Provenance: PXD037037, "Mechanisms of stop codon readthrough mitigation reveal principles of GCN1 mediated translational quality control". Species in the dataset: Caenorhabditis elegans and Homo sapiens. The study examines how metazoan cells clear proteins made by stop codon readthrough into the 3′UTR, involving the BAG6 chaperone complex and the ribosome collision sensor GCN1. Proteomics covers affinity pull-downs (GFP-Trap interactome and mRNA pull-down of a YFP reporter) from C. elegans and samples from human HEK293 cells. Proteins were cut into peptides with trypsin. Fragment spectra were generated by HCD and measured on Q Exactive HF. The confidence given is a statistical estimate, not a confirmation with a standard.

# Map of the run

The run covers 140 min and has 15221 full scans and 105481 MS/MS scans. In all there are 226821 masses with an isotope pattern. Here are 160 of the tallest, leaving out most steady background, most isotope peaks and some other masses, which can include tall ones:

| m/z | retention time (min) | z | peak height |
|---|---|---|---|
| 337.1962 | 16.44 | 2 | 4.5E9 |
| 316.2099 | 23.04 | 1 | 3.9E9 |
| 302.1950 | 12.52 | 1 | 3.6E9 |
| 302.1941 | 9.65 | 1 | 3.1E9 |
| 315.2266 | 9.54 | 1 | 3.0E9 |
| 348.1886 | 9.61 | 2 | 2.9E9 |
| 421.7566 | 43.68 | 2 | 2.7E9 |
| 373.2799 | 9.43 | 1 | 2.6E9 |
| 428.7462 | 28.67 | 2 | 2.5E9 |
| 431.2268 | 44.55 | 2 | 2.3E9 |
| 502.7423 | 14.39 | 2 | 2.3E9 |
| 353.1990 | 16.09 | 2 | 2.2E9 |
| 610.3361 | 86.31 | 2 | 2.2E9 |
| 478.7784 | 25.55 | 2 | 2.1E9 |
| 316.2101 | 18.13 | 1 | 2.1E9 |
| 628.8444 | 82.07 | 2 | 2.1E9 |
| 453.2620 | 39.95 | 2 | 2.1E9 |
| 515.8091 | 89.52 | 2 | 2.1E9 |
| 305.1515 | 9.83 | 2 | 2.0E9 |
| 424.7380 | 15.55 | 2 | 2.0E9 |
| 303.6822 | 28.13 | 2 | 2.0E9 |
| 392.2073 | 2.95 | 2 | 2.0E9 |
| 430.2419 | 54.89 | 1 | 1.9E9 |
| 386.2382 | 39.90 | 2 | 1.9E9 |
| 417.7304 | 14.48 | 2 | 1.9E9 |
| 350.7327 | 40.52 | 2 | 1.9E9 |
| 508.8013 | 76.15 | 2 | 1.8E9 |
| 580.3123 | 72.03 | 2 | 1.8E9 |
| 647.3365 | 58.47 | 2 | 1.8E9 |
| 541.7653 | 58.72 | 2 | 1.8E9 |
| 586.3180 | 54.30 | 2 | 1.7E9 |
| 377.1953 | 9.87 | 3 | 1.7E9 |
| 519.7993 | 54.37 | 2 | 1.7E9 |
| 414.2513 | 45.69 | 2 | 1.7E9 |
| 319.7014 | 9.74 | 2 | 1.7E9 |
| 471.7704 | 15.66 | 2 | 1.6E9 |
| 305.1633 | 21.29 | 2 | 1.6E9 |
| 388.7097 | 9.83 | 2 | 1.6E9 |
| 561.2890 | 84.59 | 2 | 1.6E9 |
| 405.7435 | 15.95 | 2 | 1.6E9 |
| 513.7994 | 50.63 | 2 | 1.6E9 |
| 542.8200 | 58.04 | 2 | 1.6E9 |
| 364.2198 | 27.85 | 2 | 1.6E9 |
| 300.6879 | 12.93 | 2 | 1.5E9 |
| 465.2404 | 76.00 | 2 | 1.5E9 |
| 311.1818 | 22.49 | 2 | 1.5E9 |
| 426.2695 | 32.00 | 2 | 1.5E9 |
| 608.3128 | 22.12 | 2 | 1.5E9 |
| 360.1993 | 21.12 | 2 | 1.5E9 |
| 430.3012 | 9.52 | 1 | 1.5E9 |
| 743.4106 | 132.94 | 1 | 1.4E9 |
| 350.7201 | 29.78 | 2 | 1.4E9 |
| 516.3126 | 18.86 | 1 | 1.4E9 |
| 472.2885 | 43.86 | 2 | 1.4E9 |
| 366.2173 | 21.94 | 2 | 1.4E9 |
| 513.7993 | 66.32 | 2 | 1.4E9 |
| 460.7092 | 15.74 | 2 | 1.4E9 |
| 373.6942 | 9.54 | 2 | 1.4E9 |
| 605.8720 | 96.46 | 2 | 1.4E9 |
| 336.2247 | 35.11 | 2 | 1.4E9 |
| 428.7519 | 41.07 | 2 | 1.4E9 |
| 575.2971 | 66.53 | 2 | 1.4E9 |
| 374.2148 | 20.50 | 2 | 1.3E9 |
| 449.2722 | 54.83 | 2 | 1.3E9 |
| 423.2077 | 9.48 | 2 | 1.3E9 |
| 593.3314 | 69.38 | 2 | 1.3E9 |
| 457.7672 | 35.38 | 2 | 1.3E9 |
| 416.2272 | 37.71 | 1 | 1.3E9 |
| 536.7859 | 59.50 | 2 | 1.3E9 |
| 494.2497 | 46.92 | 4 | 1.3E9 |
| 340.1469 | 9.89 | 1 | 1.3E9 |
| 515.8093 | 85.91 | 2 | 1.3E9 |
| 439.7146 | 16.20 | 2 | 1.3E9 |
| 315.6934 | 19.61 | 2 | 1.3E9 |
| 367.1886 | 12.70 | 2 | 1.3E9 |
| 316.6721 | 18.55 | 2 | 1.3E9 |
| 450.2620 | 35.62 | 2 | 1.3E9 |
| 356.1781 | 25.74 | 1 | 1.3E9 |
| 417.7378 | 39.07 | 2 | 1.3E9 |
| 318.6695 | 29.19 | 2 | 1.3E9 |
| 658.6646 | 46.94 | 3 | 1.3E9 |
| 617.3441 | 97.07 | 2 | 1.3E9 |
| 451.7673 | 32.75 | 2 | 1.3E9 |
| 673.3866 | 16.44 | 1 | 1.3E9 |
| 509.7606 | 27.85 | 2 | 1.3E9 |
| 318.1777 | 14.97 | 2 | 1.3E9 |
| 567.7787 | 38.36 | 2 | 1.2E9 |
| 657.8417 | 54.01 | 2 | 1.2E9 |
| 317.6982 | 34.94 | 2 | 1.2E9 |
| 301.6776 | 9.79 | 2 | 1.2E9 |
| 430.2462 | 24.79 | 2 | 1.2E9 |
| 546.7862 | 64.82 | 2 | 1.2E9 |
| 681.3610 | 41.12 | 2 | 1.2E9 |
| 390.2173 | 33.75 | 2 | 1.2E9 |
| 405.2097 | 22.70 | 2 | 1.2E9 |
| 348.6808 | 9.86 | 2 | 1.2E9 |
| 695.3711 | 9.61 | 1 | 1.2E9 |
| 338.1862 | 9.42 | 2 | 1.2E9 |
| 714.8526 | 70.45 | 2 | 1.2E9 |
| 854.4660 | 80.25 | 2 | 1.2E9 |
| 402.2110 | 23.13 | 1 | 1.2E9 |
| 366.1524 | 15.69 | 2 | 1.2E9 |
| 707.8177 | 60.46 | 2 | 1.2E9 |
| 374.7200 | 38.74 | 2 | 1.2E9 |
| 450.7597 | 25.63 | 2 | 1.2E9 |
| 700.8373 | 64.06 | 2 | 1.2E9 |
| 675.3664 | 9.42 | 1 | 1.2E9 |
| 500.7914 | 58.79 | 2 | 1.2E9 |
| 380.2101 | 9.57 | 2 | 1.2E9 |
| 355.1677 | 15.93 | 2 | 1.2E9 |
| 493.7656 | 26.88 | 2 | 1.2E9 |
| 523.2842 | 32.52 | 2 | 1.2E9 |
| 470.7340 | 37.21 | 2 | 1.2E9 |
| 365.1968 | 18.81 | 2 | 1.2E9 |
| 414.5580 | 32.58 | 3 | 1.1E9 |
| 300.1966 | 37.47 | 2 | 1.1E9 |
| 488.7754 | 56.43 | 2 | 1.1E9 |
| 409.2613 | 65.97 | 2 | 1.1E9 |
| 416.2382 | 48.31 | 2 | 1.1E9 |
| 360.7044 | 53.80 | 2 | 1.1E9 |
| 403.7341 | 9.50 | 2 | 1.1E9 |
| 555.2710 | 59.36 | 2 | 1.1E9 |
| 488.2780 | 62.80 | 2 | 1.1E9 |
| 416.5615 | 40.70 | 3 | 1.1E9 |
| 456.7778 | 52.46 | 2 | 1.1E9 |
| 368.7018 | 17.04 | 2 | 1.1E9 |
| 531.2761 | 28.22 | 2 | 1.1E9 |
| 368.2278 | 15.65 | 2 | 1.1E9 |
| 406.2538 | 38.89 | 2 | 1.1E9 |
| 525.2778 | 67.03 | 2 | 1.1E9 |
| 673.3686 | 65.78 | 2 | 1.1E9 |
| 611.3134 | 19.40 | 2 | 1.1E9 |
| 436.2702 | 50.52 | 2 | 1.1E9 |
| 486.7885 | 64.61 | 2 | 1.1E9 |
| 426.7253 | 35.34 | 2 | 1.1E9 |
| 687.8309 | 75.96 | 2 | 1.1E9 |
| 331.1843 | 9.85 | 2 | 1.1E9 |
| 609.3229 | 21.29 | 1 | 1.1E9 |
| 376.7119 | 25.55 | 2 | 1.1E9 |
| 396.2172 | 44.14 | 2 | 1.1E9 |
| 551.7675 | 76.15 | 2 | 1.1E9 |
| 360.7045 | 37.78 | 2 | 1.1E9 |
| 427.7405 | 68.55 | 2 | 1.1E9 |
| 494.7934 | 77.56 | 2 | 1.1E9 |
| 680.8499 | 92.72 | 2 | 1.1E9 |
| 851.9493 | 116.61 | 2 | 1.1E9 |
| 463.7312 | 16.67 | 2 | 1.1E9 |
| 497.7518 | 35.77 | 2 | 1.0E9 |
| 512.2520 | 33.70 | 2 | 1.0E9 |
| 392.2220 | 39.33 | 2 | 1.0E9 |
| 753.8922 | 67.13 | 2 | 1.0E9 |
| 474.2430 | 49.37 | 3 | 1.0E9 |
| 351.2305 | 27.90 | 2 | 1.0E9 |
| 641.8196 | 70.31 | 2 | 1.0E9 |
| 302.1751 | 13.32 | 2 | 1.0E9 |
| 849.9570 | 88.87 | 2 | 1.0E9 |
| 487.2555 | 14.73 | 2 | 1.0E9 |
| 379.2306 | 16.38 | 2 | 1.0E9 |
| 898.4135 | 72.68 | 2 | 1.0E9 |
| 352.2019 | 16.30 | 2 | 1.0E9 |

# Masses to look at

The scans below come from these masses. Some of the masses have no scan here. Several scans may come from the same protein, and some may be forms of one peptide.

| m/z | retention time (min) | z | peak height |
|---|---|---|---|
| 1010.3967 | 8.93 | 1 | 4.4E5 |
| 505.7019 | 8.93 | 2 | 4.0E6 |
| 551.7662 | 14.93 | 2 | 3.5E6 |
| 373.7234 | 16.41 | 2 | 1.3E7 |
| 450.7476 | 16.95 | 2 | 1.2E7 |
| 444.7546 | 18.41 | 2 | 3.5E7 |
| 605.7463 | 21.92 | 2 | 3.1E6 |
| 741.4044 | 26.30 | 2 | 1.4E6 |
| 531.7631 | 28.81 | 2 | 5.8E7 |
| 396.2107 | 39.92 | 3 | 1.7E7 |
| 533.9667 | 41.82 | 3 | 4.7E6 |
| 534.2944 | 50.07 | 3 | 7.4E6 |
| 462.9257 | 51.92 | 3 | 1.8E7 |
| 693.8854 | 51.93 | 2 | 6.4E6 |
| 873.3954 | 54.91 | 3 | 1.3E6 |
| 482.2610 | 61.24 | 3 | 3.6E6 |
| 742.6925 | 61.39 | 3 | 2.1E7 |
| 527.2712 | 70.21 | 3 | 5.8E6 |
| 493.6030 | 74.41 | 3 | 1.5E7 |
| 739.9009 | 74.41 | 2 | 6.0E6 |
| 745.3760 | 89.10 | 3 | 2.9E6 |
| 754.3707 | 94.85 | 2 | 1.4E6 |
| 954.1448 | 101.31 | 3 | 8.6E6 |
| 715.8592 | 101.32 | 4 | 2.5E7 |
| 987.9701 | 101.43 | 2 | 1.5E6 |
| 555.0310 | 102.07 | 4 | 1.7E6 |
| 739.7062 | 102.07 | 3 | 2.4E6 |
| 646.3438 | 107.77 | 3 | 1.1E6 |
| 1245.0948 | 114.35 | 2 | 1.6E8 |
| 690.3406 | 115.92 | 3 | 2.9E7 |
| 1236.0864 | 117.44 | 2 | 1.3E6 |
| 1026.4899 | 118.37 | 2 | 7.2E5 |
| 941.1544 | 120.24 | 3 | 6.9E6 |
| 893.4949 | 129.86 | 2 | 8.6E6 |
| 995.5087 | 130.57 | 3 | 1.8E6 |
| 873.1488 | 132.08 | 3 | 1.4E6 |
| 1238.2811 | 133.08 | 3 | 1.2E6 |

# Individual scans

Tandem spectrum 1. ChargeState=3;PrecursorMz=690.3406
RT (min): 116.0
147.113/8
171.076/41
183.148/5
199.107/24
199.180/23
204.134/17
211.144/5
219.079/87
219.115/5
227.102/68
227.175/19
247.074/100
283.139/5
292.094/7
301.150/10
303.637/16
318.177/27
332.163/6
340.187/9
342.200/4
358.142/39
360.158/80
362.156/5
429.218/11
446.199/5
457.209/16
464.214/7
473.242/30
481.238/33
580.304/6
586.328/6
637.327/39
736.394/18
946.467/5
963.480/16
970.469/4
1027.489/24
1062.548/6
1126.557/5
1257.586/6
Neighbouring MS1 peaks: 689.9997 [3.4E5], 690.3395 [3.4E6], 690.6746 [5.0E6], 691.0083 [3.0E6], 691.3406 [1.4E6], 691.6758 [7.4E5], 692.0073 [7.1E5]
Matched peaks:
- y1, 147.113
- y2, 204.134
- y3, 318.177
- y4, 481.238
- y5, 580.304
- y6, 637.327
- y7, 736.394
- y9, 970.469
- y10, 1027.489
- y11, 1126.557
- y12, 1257.586
- b2, 247.074
- b3, 360.158
- b4, 473.242
- b5, 586.328
- y3-NH3, 301.150
- y4-NH3, 464.214
- a2, 219.079
- a3, 332.163
- internal LP-CO, 183.148
- internal PE-CO, 199.107
- internal II-CO, 199.180
- internal LP, 211.144
- internal PE, 227.102
- internal II, 227.175
- internal GSM[+15.9949], 292.094
- internal LPE, 340.187
- internal PEM, 358.142
- internal PEMV, 457.209
ID: DMIILPEMVGSM[+15.9949]VGVYNGK
Match confidence: 99%

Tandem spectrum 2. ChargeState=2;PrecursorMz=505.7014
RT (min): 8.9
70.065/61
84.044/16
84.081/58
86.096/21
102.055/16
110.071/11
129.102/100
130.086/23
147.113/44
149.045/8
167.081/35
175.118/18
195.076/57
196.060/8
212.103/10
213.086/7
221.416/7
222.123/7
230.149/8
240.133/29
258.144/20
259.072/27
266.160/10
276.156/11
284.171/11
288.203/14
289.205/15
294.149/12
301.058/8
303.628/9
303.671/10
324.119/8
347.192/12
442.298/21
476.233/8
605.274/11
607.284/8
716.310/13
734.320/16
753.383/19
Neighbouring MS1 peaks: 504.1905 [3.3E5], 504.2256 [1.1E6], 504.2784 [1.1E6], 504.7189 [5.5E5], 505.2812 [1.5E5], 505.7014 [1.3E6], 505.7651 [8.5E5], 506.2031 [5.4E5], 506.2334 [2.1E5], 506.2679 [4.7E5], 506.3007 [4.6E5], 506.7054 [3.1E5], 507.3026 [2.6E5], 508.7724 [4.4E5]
Matched peaks:
- y1, 147.113
- y2, 276.156
- y3, 347.192
- y4, 476.233
- y5, 605.274
- y6, 734.320
- y1-H2O, 129.102
- y1-NH3, 130.086
- y2-H2O, 258.144
- y6-H2O, 716.310
- b2-CH4SO, 213.086
- b2-H2O, 259.072
- a1, 102.055
- imm(E-H2O), 84.044
- imm(K-NH3), 84.081
ID: EM[+15.9949]EEEAEK
Match confidence: 99%

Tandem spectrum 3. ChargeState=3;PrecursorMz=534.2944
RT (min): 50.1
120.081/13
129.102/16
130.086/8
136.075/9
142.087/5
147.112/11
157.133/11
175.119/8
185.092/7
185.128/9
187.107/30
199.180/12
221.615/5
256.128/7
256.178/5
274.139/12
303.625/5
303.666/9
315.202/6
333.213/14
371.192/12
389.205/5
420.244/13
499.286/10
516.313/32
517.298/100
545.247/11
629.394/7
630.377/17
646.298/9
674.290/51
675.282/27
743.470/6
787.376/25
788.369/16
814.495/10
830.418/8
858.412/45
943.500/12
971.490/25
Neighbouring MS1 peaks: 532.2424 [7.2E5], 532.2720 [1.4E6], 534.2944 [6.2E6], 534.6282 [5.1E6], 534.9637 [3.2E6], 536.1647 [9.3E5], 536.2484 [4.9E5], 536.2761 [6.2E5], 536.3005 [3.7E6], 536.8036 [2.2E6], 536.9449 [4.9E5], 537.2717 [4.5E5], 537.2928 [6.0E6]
Matched peaks:
- y1, 147.112
- y2, 333.213
- y3, 420.244
- y4, 517.298
- y5, 630.377
- y6, 743.470
- y7, 814.495
- b2, 256.178
- b4, 545.247
- b5, 674.290
- b6, 787.376
- b7, 858.412
- b8, 971.490
- y1-H2O, 129.102
- y1-NH3, 130.086
- y2-H2O, 315.202
- y4-H2O, 499.286
- b2-NH3²⁺, 120.081
- a5, 646.298
- a7, 830.418
- a8, 943.500
- internal IA-CO, 157.133
- internal PS, 185.092
- internal IA, 185.128
- internal SK[+58.0055]-H2O, 256.128
- internal SK[+58.0055], 274.139
- internal PSK[+58.0055], 371.192
ID: RVC[+57.0215]EEIAIIPSK[+58.0055]K
Match confidence: 75%

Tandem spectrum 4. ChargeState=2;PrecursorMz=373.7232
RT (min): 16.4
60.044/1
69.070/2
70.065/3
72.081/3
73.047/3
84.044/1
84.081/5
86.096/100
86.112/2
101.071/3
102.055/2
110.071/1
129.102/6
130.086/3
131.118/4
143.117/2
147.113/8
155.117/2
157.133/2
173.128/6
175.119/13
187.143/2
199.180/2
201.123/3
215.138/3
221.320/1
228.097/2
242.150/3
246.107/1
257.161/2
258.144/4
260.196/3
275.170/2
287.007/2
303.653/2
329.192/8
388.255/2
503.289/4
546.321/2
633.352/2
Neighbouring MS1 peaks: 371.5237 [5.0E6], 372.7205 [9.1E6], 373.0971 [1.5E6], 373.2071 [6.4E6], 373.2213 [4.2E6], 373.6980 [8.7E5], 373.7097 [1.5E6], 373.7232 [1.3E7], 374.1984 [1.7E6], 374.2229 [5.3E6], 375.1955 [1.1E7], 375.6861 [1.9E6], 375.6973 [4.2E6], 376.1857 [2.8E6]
Matched peaks:
- y1, 147.113
- y2, 275.170
- y3, 388.255
- y5, 546.321
- y6, 633.352
- b2, 201.123
- y1-H2O, 129.102
- y1-NH3, 130.086
- y2-H2O, 257.161
- y2-NH3, 258.144
- a2, 173.128
- internal SSA-H2O, 228.097
- internal LQ, 242.150
- internal SSA, 246.107
- imm(S), 60.044
- imm(Q-NH3), 84.044
- imm(K-NH3), 84.081
- imm(L/I), 86.096
- imm(Q), 101.071
ID: LSSALQK
Match confidence: 98%

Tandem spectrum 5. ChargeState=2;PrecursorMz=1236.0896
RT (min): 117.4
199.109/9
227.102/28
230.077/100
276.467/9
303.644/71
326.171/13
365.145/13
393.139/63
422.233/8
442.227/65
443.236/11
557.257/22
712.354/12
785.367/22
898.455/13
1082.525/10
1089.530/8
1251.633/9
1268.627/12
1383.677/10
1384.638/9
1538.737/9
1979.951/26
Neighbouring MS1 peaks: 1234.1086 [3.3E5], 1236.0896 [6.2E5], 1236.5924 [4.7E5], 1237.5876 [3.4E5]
Matched peaks:
- y4, 442.227
- y5, 557.257
- y7, 785.367
- y8, 898.455
- y11, 1268.627
- y12, 1383.677
- y18, 1979.951
- b2, 230.077
- b3, 393.139
- y11-NH3, 1251.633
- a3, 365.145
- internal PE-CO, 199.109
- internal PE, 227.102
- internal VPE, 326.171
ID: DNYVPEVSALDQEIIEVDPD[-18.0106]TK
Match confidence: 30%
Runners-up: DNYVPEVSALDQEIIEVDPDT[-18.0106]K - 10%
The doubt is over which residue is modified.

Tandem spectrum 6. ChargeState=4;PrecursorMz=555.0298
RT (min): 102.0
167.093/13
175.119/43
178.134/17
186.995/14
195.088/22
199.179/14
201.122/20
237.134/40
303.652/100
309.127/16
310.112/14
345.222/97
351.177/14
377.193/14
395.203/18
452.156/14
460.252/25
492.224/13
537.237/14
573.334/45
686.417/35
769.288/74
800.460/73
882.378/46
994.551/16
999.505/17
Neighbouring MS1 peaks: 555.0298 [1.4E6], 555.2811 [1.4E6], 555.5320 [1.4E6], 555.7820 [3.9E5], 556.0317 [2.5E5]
Matched peaks:
- y1, 175.119
- y3, 345.222
- y4, 460.252
- y5, 573.334
- y6, 686.417
- y7, 800.460
- b2, 237.134
- b3, 351.177
- b7, 769.288
- b8, 882.378
- internal GH-CO, 167.093
- internal GH, 195.088
- internal DGH, 310.112
ID: VHNGMDDLILDGHNILDGLR
Match confidence: 99%

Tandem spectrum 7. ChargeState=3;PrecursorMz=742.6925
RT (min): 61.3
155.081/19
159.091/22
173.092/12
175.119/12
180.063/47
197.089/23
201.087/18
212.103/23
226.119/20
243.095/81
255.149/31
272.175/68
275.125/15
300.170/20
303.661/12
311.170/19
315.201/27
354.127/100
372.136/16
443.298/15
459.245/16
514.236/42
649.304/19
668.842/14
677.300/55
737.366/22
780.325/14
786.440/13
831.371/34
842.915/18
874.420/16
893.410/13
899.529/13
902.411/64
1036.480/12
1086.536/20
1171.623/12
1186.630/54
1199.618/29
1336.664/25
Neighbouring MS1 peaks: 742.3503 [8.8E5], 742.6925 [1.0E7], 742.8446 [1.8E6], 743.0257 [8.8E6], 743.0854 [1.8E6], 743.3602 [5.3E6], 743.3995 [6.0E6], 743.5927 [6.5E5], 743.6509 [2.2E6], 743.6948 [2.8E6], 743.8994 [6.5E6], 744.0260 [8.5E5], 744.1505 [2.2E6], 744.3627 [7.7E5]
Matched peaks:
- y1, 175.119
- y8, 1086.536
- y9, 1199.618
- y10, 1336.664
- y10²⁺, 668.842
- b8²⁺, 514.236
ID: MRLESLC[+57.0215]HLC[+57.0215]LAC[+57.0215]LFFR
Match confidence: 65%
Runners-up: AADNSHKGSLDADADMKRPAR - 5%
Different peptides fit this precursor.
Looks chimeric with: WLSAEIEDVKPAK/2 at m/z 743.40, with b2 300.170, y3 315.201, y4 443.298, y7 786.440, y8 899.529, y11 1186.630

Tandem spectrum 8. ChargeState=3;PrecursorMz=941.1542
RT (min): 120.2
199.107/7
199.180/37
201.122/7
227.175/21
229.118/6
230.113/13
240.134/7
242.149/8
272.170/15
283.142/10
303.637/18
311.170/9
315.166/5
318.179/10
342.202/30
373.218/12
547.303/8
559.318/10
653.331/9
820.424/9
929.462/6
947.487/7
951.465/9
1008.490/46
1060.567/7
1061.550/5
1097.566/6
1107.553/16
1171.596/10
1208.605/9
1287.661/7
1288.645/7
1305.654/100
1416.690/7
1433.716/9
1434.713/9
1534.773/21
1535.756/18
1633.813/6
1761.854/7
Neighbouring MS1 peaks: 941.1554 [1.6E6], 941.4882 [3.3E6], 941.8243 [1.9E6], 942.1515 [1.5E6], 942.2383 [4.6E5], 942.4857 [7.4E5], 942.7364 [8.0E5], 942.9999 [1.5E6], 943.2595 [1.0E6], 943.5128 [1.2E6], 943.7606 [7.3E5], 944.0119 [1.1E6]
Matched peaks:
- y2, 272.170
- y3, 373.218
- y4, 559.318
- y6, 820.424
- y7, 951.465
- y8, 1008.490
- y9, 1107.553
- y10, 1208.605
- y11, 1305.654
- y11²⁺, 653.331
- y12, 1433.716
- y13, 1534.773
- y14, 1633.813
- b2, 227.175
- b3, 342.202
- b9, 947.487
- b10, 1060.567
- y11-H2O, 1287.661
- y11-NH3, 1288.645
- y12-NH3, 1416.690
- b9-H2O, 929.462
- b11-NH3, 1171.596
- a2, 199.180
- internal PT, 199.107
- internal SL, 201.122
- internal LD, 229.118
- internal TQ, 230.113
- internal LQ, 242.149
- internal LSN, 315.166
- y12+i, 1434.713
ID: LLDFGSLSNLQVTQPTVGMNFK[+58.0055]TPR
Match confidence: 75%

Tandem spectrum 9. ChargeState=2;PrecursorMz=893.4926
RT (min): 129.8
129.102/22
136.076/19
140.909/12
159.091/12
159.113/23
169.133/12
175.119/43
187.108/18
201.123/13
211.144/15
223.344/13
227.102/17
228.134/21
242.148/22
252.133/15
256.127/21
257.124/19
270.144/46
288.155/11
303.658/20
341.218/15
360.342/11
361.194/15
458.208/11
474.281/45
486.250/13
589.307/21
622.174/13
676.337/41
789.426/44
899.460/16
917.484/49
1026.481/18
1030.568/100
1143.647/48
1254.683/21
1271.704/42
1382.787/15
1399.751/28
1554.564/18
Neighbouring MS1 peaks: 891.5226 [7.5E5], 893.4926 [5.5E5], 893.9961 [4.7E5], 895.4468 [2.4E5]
Matched peaks:
- y1, 175.119
- y2, 361.194
- y3, 474.281
- y4, 589.307
- y5, 676.337
- y6, 789.426
- y7, 917.484
- y8, 1030.568
- y9, 1143.647
- y10, 1271.704
- y11, 1399.751
- b2, 201.123
- b3, 288.155
- y7-H2O, 899.460
- y10-NH3, 1254.683
- b3-H2O, 270.144
- internal SV-CO, 159.113
- internal SV, 187.108
- internal VQ, 228.134
- internal QI, 242.148
- internal QQ, 257.124
- imm(W), 159.091
ID: LSSVQQILQLSDLWR
Match confidence: 99%

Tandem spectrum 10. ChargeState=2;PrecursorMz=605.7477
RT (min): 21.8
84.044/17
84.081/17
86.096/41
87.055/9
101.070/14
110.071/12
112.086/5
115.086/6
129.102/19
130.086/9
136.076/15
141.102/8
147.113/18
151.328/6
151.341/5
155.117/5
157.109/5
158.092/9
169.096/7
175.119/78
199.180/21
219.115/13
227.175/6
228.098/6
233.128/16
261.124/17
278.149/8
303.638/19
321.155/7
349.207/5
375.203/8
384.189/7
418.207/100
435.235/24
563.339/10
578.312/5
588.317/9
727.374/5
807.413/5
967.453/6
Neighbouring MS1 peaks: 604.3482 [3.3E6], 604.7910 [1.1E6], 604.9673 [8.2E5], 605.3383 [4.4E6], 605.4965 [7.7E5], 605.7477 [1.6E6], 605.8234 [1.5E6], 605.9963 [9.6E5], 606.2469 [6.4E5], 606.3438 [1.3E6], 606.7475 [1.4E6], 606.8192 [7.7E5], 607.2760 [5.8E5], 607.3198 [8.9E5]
Matched peaks: no ion series assigned
ID: no confident match

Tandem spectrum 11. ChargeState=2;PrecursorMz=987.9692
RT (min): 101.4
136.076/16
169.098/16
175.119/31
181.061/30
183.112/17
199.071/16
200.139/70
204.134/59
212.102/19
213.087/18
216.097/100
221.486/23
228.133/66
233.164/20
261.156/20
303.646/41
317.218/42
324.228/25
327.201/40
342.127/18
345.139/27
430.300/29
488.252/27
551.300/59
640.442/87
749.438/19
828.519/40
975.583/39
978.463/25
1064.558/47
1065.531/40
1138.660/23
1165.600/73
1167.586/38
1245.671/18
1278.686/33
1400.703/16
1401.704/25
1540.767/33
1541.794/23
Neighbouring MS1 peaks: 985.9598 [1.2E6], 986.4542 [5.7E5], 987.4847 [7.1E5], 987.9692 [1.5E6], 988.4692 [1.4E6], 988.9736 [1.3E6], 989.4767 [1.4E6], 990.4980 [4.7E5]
Matched peaks: no ion series assigned
ID: none found

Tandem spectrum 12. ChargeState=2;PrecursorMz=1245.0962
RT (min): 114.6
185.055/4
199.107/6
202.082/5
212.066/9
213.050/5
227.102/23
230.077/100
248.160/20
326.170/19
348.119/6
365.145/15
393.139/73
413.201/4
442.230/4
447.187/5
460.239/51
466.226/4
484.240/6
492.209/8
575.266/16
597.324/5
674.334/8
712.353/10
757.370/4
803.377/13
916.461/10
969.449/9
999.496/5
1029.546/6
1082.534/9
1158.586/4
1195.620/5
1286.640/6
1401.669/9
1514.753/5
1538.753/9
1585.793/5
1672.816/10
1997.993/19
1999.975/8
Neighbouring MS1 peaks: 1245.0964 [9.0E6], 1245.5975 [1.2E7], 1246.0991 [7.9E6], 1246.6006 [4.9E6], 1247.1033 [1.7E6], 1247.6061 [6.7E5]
Matched peaks:
- y2, 248.160
- y4, 460.239
- y5, 575.266
- y6, 674.334
- y7, 803.377
- y8, 916.461
- y9, 1029.546
- y10, 1158.586
- y11, 1286.640
- y12, 1401.669
- y13, 1514.753
- y14, 1585.793
- y15, 1672.816
- y18, 1997.993
- y18²⁺, 999.496
- b2, 230.077
- b3, 393.139
- b4, 492.209
- y4-H2O, 442.230
- b2-H2O, 212.066
- b2-NH3, 213.050
- a2, 202.082
- a3, 365.145
- internal PE-CO, 199.107
- internal PE, 227.102
- internal VPE, 326.170
- internal PEVS, 413.201
- internal PEVSA, 484.240
- internal PEVSAL, 597.324
ID: DNYVPEVSALDQEIIEVDPDTK
Match confidence: 99%

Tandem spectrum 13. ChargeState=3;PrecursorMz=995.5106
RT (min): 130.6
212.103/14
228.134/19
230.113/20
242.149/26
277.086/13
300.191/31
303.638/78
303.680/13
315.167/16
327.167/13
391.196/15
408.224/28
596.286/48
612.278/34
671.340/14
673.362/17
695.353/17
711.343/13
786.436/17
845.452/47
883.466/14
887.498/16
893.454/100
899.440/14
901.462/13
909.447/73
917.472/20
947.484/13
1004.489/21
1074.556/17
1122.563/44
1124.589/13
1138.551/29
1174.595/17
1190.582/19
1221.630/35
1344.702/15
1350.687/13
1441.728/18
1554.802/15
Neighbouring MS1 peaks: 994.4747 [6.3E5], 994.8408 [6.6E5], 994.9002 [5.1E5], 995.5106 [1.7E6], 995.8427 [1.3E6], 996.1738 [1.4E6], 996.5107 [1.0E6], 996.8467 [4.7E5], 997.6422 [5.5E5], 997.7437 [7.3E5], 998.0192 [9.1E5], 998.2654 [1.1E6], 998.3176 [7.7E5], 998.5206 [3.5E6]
Matched peaks:
- y3, 408.224
- y5, 596.286
- y6, 695.353
- y8, 893.454
- y10, 1122.563
- y11, 1221.630
- b2, 277.086
- b7, 917.472
- y3-NH3, 391.196
- y9-NH3, 1004.489
- b5-H2O, 671.340
- b10-H2O, 1190.582
- b12-CH4SO, 1344.702
- internal LSN, 315.167
- internal TQP, 327.167
ID: EM[+15.9949]LK[+58.0055]LLDFGSLSNLQVTQPTVGMNFK
Match confidence: 40%

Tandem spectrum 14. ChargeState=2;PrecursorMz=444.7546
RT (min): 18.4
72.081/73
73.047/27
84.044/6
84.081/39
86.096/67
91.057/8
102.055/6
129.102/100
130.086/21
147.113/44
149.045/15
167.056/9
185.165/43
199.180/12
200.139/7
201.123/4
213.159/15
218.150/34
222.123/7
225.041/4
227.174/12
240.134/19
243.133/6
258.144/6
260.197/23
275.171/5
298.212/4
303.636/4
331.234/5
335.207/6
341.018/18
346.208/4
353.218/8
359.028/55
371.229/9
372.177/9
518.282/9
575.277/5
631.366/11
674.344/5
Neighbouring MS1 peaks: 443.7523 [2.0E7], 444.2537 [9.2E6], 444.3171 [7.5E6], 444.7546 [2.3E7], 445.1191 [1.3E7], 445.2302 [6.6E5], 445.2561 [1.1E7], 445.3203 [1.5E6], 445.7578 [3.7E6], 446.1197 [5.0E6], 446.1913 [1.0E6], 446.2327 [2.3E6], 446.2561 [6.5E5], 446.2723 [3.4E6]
Matched peaks:
- y1, 147.113
- y2, 260.197
- y4, 518.282
- y5, 631.366
- b2, 258.144
- b3, 371.229
- y1-H2O, 129.102
- y1-NH3, 130.086
- b2-H2O, 240.134
- b3-H2O, 353.218
- a1, 102.055
- internal LEE, 372.177
- imm(E-H2O), 84.044
- imm(K-NH3), 84.081
- imm(L/I), 86.096
ID: EKLEELK
Match confidence: 60%

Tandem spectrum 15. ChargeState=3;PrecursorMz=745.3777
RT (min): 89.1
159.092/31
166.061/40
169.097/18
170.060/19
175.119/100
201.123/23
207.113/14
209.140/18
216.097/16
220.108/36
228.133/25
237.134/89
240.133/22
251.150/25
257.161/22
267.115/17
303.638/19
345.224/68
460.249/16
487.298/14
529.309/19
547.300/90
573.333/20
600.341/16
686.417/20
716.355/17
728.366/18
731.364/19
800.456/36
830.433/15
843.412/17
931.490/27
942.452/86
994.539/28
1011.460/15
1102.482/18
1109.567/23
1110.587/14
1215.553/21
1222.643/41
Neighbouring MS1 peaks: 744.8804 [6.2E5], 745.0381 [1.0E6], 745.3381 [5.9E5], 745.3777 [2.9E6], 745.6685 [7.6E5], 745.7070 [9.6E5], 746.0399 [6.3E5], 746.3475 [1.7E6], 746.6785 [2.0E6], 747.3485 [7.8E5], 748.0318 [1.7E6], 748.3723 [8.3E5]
Matched peaks:
- y1, 175.119
- y3, 345.224
- y4, 460.249
- y5, 573.333
- y6, 686.417
- y7, 800.456
- y9, 994.539
- y10, 1109.567
- y11, 1222.643
- b2, 237.134
- b9, 1011.460
- a2, 209.140
ID: VHNGM[+15.9949]DDLILDGHNILDGLR as its M+1 isotope
Match confidence: 90%

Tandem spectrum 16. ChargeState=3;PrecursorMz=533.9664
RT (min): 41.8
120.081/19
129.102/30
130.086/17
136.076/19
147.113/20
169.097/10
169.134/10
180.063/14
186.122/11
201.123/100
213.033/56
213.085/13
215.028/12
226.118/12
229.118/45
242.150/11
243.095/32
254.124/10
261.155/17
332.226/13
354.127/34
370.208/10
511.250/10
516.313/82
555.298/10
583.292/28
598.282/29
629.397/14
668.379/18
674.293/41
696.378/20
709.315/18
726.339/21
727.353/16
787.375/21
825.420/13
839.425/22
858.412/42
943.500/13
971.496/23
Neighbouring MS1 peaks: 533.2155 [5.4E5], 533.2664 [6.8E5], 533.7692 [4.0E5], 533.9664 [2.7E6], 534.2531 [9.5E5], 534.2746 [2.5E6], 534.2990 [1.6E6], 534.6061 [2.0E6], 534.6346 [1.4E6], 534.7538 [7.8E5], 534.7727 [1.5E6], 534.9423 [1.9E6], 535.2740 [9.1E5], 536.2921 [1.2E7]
Matched peaks:
- y1, 147.113
- y2, 332.226
- y4, 516.313
- y5, 629.397
- b5, 674.293
- b6, 787.375
- b7, 858.412
- b8, 971.496
- y1-H2O, 129.102
- y1-NH3, 130.086
- b2-NH3²⁺, 120.081
- a8, 943.500
- internal PSK[+57.0215], 370.208
ID: RVC[+57.0215]EEIAIIPSK[+57.0215]K
Match confidence: 90%

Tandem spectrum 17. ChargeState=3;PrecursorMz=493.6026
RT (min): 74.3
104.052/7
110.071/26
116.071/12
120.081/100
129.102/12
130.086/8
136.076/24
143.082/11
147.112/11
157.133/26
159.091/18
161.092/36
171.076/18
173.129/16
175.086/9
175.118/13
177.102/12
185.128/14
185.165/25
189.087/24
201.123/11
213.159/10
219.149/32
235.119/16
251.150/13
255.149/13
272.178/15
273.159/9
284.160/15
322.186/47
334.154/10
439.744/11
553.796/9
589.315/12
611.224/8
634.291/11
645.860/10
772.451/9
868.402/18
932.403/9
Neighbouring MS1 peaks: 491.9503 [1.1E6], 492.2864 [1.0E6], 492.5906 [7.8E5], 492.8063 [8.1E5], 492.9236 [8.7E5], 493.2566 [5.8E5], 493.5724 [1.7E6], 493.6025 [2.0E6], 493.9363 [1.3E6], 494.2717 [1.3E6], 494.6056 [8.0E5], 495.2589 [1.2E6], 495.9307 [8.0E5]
Matched peaks:
- y1, 147.112
- y10²⁺, 553.796
- y11²⁺, 589.315
- y12²⁺, 645.860
- b2, 189.087
- b5²⁺, 251.150
- y1-H2O, 129.102
- y1-NH3, 130.086
- b2-H2O, 171.076
- b3-H2O, 284.160
- a2, 161.092
- imm(M), 104.052
ID: TSIAKAIAESM[+15.9949]GRK
Match confidence: 90%

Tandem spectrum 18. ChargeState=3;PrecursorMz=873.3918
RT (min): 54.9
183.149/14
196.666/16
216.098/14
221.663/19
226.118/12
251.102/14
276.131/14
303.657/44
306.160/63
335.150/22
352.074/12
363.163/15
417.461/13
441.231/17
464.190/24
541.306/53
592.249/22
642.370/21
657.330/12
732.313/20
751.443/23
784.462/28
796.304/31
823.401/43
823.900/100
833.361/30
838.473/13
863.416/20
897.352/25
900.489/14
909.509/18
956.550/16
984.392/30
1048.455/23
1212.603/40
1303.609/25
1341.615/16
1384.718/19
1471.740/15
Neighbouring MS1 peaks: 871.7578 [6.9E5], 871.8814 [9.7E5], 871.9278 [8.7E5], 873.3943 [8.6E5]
Matched peaks:
- y2, 335.150
- y3, 464.190
- y4, 592.249
- y6, 796.304
- y7, 897.352
- y8, 984.392
- b5, 541.306
- b7, 751.443
- b8, 838.473
- b9, 909.509
ID: VRDGLPLSASTDYEQSTGM[+15.9949]QEC[+57.0215]R as its M+2 isotope
Match confidence: 95%

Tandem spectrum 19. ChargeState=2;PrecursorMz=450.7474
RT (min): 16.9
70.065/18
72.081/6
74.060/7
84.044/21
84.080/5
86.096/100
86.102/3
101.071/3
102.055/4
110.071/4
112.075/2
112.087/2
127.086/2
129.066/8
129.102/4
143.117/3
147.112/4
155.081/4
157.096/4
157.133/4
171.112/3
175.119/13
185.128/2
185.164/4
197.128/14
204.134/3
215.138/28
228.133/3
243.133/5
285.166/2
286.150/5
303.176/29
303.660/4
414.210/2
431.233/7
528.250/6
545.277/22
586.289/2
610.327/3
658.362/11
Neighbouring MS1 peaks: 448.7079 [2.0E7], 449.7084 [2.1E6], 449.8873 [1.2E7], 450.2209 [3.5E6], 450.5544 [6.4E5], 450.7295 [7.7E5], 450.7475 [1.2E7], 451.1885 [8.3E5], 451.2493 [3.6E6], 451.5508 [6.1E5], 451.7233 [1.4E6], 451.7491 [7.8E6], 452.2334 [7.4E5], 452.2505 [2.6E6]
Matched peaks:
- y1, 175.119
- y2, 303.176
- y3, 431.233
- y4, 545.277
- y5, 658.362
- b2, 243.133
- y2-H2O, 285.166
- y2-NH3, 286.150
- y3-NH3, 414.210
- y4-NH3, 528.250
- a1, 102.055
- a2, 215.138
- internal IN, 228.133
- imm(E-H2O), 84.044
- imm(L/I), 86.096
- imm(Q), 101.071
- imm(R-NH3), 112.087
ID: EIINQQR
Match confidence: 99%

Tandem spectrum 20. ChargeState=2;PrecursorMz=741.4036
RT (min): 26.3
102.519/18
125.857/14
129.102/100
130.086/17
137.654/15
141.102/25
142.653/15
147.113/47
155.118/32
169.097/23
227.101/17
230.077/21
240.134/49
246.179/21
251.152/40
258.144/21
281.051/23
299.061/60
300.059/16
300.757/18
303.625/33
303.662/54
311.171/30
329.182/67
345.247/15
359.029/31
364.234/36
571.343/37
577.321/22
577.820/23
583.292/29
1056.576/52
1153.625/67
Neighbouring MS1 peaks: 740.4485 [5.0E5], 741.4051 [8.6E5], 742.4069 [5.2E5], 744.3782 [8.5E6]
Matched peaks:
- y1, 147.113
- y2, 246.179
- y3, 345.247
- y5, 571.343
- y9, 1056.576
- y10, 1153.625
- y10²⁺, 577.321
- b2, 258.144
- b3, 329.182
- y1-H2O, 129.102
- y1-NH3, 130.086
- b2-H2O, 240.134
- b3-H2O, 311.171
- internal AP-CO, 141.102
- internal AP, 169.097
- internal PE, 227.101
- internal PPMEK, 583.292
- y10²⁺+i, 577.820
ID: KEAPPMEKPEVVK
Match confidence: 99%

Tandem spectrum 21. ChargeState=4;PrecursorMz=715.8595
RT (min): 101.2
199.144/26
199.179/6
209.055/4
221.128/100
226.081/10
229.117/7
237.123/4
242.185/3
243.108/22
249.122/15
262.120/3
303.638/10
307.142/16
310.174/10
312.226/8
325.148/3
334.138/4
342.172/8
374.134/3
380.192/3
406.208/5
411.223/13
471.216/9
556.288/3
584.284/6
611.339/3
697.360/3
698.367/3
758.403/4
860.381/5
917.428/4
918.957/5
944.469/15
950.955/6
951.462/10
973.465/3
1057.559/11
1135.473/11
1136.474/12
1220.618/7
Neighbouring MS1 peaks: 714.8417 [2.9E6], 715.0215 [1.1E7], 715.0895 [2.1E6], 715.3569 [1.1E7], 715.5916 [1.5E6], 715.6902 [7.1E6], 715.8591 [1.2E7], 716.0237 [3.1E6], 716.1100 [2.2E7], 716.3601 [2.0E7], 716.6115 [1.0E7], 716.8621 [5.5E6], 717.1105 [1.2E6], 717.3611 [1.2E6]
Matched peaks:
- y2, 310.174
- y3, 411.223
- y5, 611.339
- y6, 758.403
- y8, 944.469
- y10, 1220.618
- y16²⁺, 950.955
- b2, 249.122
- b9, 1057.559
- y16-CH4SO²⁺, 918.957
- a2, 221.128
- internal VE, 229.117
- internal IK, 242.185
- internal NQ, 243.108
- internal GEF, 334.138
- internal PEM[+15.9949], 374.134
- internal NQVE, 471.216
- y16²⁺+i, 951.462
ID: TFNQVEIKPEM[+15.9949]IGHYLGEFSITYK
Match confidence: 90%

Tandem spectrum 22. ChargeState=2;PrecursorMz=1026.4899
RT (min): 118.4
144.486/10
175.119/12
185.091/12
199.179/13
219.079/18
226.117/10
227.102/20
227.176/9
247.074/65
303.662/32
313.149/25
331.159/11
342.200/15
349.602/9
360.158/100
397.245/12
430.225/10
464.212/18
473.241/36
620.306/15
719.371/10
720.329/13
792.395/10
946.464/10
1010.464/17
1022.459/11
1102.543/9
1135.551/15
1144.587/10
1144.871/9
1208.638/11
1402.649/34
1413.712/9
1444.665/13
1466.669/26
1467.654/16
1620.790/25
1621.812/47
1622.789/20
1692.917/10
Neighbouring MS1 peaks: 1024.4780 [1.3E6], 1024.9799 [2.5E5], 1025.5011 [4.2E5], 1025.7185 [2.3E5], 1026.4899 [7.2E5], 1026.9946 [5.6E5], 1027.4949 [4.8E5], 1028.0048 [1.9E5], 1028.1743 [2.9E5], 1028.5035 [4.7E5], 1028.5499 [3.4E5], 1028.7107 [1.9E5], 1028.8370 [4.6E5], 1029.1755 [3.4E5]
Matched peaks:
- y4, 464.212
- y6, 620.306
- y7, 719.371
- y10, 1010.464
- y14, 1466.669
- b2, 247.074
- b3, 360.158
- b4, 473.241
- y10-CH4SO, 946.464
- a2, 219.079
ID: DMIILPEMVGSM[+15.9949]VGVYN[-17.0265]GK
Match confidence: 35%

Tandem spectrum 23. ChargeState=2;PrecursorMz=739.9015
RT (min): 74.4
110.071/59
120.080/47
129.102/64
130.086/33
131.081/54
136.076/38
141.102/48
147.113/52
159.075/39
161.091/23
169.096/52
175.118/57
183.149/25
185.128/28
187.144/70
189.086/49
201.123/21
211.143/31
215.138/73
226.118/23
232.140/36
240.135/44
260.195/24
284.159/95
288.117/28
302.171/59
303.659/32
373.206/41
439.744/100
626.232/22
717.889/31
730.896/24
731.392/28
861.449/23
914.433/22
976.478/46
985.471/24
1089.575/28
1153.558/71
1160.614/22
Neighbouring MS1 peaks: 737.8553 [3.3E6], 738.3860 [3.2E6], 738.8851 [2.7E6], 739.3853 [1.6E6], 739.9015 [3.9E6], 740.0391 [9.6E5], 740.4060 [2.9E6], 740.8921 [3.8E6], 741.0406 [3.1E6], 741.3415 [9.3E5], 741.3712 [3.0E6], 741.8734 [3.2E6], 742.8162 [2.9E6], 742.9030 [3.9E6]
Matched peaks:
- y1, 175.118
- y2, 232.140
- y7²⁺, 439.744
- b2, 189.086
- b3, 302.171
- b4, 373.206
- y7-NH3, 861.449
- y8-NH3, 976.478
- y9-NH3, 1089.575
- b3-H2O, 284.159
- a2, 161.091
- precursor-H2O²⁺, 730.896
- precursor-NH3²⁺, 731.392
- internal LA, 185.128
- internal SL, 201.123
- imm(F), 120.080
ID: TSLALDESLFR[+14.0157]GR
Match confidence: 80%
Runners-up: TSLALDE[+14.0157]SLFRGR - 5%
The doubt is over which residue is modified.

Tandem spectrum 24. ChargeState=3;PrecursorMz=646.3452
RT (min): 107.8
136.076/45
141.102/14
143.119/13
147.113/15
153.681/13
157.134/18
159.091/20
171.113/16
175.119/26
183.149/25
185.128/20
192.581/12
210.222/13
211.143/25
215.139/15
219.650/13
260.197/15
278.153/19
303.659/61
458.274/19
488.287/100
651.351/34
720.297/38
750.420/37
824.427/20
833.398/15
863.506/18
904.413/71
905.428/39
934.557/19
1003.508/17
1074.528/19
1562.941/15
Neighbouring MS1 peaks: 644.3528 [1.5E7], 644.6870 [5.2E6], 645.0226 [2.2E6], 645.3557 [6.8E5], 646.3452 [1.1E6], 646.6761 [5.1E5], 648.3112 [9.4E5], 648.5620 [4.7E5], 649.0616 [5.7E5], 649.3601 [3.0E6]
Matched peaks:
- y1, 147.113
- y2, 278.153
- y4, 488.287
- y5, 651.351
- y6, 750.420
- y7, 863.506
- y8, 934.557
- b6, 720.297
- b8, 904.413
- b10, 1074.528
- internal AV-CO, 143.119
- internal LA-CO, 157.134
- internal AV, 171.113
- internal PL-CO, 183.149
- internal LA, 185.128
- internal PL, 211.143
- imm(Y), 136.076
ID: M[+15.9949]SDRVDLAVAIVYPLMK
Match confidence: 99%

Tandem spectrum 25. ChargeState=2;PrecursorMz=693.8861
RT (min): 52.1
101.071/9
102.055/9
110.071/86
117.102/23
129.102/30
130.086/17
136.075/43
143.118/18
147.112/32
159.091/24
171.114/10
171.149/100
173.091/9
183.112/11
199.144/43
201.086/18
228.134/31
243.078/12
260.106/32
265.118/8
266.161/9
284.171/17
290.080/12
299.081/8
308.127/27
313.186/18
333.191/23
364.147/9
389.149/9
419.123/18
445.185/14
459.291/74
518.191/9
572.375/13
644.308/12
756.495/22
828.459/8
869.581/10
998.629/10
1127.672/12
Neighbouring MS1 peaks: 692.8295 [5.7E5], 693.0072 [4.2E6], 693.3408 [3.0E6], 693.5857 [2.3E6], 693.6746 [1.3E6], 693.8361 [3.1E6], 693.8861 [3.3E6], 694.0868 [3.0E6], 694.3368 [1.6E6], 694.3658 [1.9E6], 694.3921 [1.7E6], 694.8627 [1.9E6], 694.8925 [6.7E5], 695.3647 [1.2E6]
Matched peaks:
- y1, 147.112
- y4, 459.291
- y5, 572.375
- y7, 756.495
- y8, 869.581
- y9, 998.629
- y10, 1127.672
- b2, 260.106
- b3, 389.149
- b4, 518.191
- y1-H2O, 129.102
- y1-NH3, 130.086
- internal PSK, 313.186
- internal C[+57.0215]EE, 419.123
- imm(E), 102.055
ID: VC[+57.0215]EEIAIIPSKK
Match confidence: 99%

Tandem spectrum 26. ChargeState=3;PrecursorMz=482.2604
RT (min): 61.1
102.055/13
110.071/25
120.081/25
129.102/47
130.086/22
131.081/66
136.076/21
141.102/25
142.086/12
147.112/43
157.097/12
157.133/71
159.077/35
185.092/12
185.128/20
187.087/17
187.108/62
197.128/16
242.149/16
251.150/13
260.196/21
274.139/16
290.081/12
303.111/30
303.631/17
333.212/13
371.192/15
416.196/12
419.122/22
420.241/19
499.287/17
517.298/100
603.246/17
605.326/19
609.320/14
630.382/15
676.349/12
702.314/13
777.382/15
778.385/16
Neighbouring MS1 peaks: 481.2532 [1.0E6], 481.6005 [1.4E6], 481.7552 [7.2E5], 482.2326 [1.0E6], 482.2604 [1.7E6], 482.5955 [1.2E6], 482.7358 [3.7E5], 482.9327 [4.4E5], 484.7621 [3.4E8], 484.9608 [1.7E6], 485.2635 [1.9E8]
Compared with scan 25, the neutral mass is about 58.00 Da heavier. Shared peaks include that scan's y1. Shifted by that mass: that scan's y4 to 517.298, y5 to 630.382.
Matched peaks:
- y1, 147.112
- y2, 333.212
- y3, 420.241
- y4, 517.298
- y5, 630.382
- b6, 702.314
- y1-H2O, 129.102
- y1-NH3, 130.086
- y4-H2O, 499.287
- internal PSK[+58.0055], 371.192
- internal C[+57.0215]EE, 419.122
- imm(E), 102.055
ID: VC[+57.0215]EEIAIIPSK[+58.0055]K
Match confidence: 75%

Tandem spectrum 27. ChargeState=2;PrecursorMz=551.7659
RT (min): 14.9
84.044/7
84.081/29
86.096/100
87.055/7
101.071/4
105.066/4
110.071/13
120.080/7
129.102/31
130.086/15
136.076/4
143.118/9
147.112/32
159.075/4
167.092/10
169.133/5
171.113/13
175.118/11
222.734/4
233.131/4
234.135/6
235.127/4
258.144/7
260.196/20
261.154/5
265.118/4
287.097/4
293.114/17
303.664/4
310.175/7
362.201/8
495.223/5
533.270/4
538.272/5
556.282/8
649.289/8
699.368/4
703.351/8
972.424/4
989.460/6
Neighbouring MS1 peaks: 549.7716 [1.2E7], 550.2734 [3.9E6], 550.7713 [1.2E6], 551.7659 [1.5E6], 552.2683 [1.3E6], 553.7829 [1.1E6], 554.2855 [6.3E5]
Matched peaks:
- y1, 147.112
- y2, 261.154
- y3, 362.201
- y4, 556.282
- y5, 703.351
- y8²⁺, 495.223
- b2, 171.113
- y1-H2O, 129.102
- y1-NH3, 130.086
- y4-H2O, 538.272
- y8-NH3, 972.424
- a2, 143.118
- internal GND, 287.097
- imm(K-NH3), 84.081
- imm(L/I), 86.096
- imm(N), 87.055
- imm(H), 110.071
- imm(F), 120.080
ID: LGNDFH[+57.0215]TNK
Match confidence: 90%

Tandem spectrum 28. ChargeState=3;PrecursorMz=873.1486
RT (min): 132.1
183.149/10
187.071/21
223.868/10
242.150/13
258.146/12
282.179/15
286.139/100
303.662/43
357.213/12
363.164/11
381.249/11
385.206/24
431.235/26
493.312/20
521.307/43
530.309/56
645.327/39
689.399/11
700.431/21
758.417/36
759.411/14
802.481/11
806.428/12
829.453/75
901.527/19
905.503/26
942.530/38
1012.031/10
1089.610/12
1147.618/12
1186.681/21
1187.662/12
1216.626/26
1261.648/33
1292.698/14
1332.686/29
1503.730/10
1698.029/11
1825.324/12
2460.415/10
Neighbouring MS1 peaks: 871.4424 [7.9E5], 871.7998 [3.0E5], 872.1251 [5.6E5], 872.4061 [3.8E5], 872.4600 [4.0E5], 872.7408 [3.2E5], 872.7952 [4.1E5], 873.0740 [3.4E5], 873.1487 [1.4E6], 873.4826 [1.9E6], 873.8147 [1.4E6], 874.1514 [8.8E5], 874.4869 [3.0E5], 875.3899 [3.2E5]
Matched peaks:
- y4, 431.235
- y5, 530.309
- y6, 645.327
- y7, 758.417
- y8, 829.453
- y9, 942.530
- y10, 1089.610
- y12, 1261.648
- y13, 1332.686
- b2, 187.071
- b3, 286.139
- b4, 385.206
- b9, 806.428
- b10, 905.503
- b13, 1186.681
- a3, 258.146
- a4, 357.213
- internal VAA, 242.150
- internal PAL, 282.179
- internal VPAL, 381.249
- internal PLGPGV, 521.307
ID: GEVVPLGPGVPALVAN[+0.9840]GFLALDVAANR
Match confidence: 40%

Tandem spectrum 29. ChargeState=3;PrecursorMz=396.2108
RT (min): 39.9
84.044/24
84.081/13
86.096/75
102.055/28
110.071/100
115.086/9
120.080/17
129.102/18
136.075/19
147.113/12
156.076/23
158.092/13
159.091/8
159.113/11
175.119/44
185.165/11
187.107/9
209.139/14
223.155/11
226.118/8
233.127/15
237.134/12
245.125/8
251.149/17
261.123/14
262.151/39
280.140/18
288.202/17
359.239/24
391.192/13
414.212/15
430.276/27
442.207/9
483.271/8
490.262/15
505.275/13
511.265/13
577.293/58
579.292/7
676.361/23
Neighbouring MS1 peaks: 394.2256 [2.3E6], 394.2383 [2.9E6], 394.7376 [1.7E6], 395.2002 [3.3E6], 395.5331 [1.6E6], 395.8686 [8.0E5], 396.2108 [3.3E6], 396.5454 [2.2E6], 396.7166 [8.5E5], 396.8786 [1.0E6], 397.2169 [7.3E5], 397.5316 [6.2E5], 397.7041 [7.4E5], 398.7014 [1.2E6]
Matched peaks:
- y1, 175.119
- y2, 262.151
- y3, 391.192
- y4, 490.262
- y5, 577.293
- y6, 676.361
- b2, 261.123
- b4, 511.265
- y1-NH3, 158.092
- y2-NH3, 245.125
- a2, 233.127
- a4, 483.271
- internal VS-CO, 159.113
- internal VS, 187.107
- internal HV-CO, 209.139
- internal LH-CO, 223.155
- internal HV, 237.134
- internal LH, 251.149
- internal YLH, 414.212
- imm(E-H2O), 84.044
- imm(L/I), 86.096
- imm(E), 102.055
- imm(H), 110.071
- imm(Y), 136.075
ID: PYLHVSVESR
Match confidence: 99%

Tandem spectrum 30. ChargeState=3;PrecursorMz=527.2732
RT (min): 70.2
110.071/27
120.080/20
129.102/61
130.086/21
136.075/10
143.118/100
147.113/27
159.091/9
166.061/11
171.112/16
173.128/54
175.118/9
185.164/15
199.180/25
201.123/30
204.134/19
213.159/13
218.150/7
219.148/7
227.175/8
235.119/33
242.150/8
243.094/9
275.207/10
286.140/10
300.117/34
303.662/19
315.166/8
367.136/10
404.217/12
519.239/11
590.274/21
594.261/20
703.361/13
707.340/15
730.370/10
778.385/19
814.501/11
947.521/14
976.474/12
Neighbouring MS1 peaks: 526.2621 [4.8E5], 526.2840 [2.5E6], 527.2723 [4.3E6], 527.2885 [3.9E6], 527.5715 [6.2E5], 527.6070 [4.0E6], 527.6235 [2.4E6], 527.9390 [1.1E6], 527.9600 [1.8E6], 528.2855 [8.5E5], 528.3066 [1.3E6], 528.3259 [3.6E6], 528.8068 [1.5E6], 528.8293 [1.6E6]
Matched peaks:
- y1, 147.113
- y2, 204.134
- y4, 404.217
- y5, 519.239
- y6, 590.274
- y7, 703.361
- b3, 367.136
- b5, 594.261
- b6, 707.340
- b7, 778.385
- y1-H2O, 129.102
- y1-NH3, 130.086
- y3-H2O, 315.166
- imm(H), 110.071
ID: NDHINLAVLADAEGK
Match confidence: 99%

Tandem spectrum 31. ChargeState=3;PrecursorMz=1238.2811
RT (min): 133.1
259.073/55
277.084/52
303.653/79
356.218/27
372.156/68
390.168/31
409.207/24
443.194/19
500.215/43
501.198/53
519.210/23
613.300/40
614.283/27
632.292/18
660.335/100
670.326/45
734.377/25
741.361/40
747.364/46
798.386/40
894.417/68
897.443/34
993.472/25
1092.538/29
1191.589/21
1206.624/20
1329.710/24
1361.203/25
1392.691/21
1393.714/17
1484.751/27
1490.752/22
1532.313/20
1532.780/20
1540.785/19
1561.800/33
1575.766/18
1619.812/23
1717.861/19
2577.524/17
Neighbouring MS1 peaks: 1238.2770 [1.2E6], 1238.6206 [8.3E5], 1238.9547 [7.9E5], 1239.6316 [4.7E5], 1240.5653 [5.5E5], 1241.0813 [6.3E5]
Matched peaks:
- y6, 660.335
- y7, 747.364
- y11, 1206.624
- y12, 1392.691
- y24²⁺, 1361.203
- y27²⁺, 1540.785
- b2, 277.084
- b3, 390.168
- b4, 519.210
- b5, 632.292
- b30²⁺, 1717.861
- b2-H2O, 259.073
- b3-H2O, 372.156
- b4-H2O, 501.198
- b5-H2O, 614.283
- internal LEL, 356.218
ID: EM[+15.9949]LELLDMPAAELLQDHQLLWAQLFSPGVEMK as its M+1 isotope
Match confidence: 90%

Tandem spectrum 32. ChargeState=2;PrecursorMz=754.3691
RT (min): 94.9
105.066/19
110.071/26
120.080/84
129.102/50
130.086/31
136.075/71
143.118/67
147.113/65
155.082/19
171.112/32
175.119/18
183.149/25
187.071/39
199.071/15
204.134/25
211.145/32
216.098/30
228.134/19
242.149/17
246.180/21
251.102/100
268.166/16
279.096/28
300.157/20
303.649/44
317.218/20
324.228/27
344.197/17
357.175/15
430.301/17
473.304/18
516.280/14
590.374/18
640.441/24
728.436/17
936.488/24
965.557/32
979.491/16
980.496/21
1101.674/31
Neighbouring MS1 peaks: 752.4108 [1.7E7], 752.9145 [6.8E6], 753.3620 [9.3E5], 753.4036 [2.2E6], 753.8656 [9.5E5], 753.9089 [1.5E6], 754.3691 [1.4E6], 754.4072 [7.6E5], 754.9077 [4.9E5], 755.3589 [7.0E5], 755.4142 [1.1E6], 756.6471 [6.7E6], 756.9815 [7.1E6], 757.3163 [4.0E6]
Matched peaks: no ion series assigned
ID: unassigned

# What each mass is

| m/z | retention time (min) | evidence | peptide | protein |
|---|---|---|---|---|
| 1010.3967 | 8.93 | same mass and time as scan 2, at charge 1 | EM[+15.9949]EEEAEK | PABPN1 (or a close relative) |
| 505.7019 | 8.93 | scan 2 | EM[+15.9949]EEEAEK | PABPN1 (or a close relative) |
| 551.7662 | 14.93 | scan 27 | LGNDFH[+57.0215]TNK | RPS17 |
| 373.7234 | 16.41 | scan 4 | LSSALQK | TFIP11 |
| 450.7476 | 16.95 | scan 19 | EIINQQR | NUP214 |
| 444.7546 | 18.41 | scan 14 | EKLEELK (uncertain) | - |
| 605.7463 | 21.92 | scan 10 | no label | - |
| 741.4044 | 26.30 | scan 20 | KEAPPMEKPEVVK | RPS15 |
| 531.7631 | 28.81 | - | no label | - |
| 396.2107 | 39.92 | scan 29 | PYLHVSVESR | KIAA2013 |
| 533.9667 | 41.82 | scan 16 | RVC[+57.0215]EEIAIIPSK[+57.0215]K | RPS17 |
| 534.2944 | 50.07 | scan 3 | RVC[+57.0215]EEIAIIPSK[+58.0055]K (uncertain) | RPS17, if the peptide is right |
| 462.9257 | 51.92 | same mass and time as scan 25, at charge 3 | VC[+57.0215]EEIAIIPSKK | RPS17 |
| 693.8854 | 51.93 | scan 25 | VC[+57.0215]EEIAIIPSKK | RPS17 |
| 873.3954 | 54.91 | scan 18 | VRDGLPLSASTDYEQSTGM[+15.9949]QEC[+57.0215]R as its M+2 isotope | SEC22A |
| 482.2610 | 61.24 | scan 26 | VC[+57.0215]EEIAIIPSK[+58.0055]K (uncertain) | RPS17, if the peptide is right |
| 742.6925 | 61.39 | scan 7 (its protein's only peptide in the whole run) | MRLESLC[+57.0215]HLC[+57.0215]LAC[+57.0215]LFFR (uncertain) | CYREN, if the peptide is right (rests on one peptide) |
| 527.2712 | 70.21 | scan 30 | NDHINLAVLADAEGK | KIAA2013 |
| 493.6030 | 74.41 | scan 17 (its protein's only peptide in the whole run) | TSIAKAIAESM[+15.9949]GRK | lonp-2 (rests on one peptide) |
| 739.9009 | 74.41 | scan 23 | TSLALDESLFR[+14.0157]GR (site uncertain) | PABPN1 (or a close relative) |
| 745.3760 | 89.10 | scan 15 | VHNGM[+15.9949]DDLILDGHNILDGLR as its M+1 isotope | GOSR2 |
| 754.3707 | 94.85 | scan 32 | no label | - |
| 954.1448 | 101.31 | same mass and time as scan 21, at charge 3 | TFNQVEIKPEM[+15.9949]IGHYLGEFSITYK | RPS15 |
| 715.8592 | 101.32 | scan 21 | TFNQVEIKPEM[+15.9949]IGHYLGEFSITYK | RPS15 |
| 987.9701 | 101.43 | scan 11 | no label | - |
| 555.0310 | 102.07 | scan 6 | VHNGMDDLILDGHNILDGLR | GOSR2 |
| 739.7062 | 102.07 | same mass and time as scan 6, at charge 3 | VHNGMDDLILDGHNILDGLR | GOSR2 |
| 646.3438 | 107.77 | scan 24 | M[+15.9949]SDRVDLAVAIVYPLMK | TFIP11 |
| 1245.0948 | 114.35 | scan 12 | DNYVPEVSALDQEIIEVDPDTK | RPS17 |
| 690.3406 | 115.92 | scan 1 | DMIILPEMVGSM[+15.9949]VGVYNGK | RPS15 |
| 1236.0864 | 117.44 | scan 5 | DNYVPEVSALDQEIIEVDPD[-18.0106]TK (only a guess) | RPS17, if the peptide is right |
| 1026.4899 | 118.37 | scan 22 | DMIILPEMVGSM[+15.9949]VGVYN[-17.0265]GK (only a guess) | RPS15, if the peptide is right |
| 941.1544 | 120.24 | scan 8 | LLDFGSLSNLQVTQPTVGMNFK[+58.0055]TPR (uncertain) | RPS17, if the peptide is right |
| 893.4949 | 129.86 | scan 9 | LSSVQQILQLSDLWR | KIAA2013 |
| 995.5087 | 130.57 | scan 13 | EM[+15.9949]LK[+58.0055]LLDFGSLSNLQVTQPTVGMNFK (only a guess) | RPS17, if the peptide is right |
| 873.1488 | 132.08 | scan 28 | GEVVPLGPGVPALVAN[+0.9840]GFLALDVAANR (only a guess) | KIAA2013, if the peptide is right |
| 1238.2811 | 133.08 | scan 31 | EM[+15.9949]LELLDMPAAELLQDHQLLWAQLFSPGVEMK as its M+1 isotope | KIAA2013 |

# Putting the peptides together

- Scans 1, 20 and 21: 3 peptides of Small ribosomal subunit protein uS19 (RPS15, P62841, Homo sapiens). These scans cover residues 65-77 and 82-124 of its 145 residues. Scan 22 may belong here too.
- Scans 2 and 23: 2 peptides of Polyadenylate-binding protein 2 (PABPN1, Q86U42, Homo sapiens). These scans cover residues 128-135 and 228-240 of its 306 residues. Each could also come from a close relative.
- Scans 4 and 24: 2 peptides of Tuftelin-interacting protein 11 (TFIP11, Q9UBB9, Homo sapiens). These scans cover residues 417-433 and 574-580 of its 837 residues.
- Scans 9, 29, 30 and 31: 4 peptides of Uncharacterized protein KIAA2013 (KIAA2013, Q8IYS2, Homo sapiens). These scans cover residues 318-349, 417-431 and 490-514 of its 634 residues. Scan 28 may belong here too.
- Scans 12, 16, 25 and 27: 4 peptides of Small ribosomal subunit protein eS17 (RPS17, P08708, Homo sapiens). These scans cover residues 24-45 and 82-103 of its 135 residues. Scans 3, 5, 8, 13 and 26 may belong here too.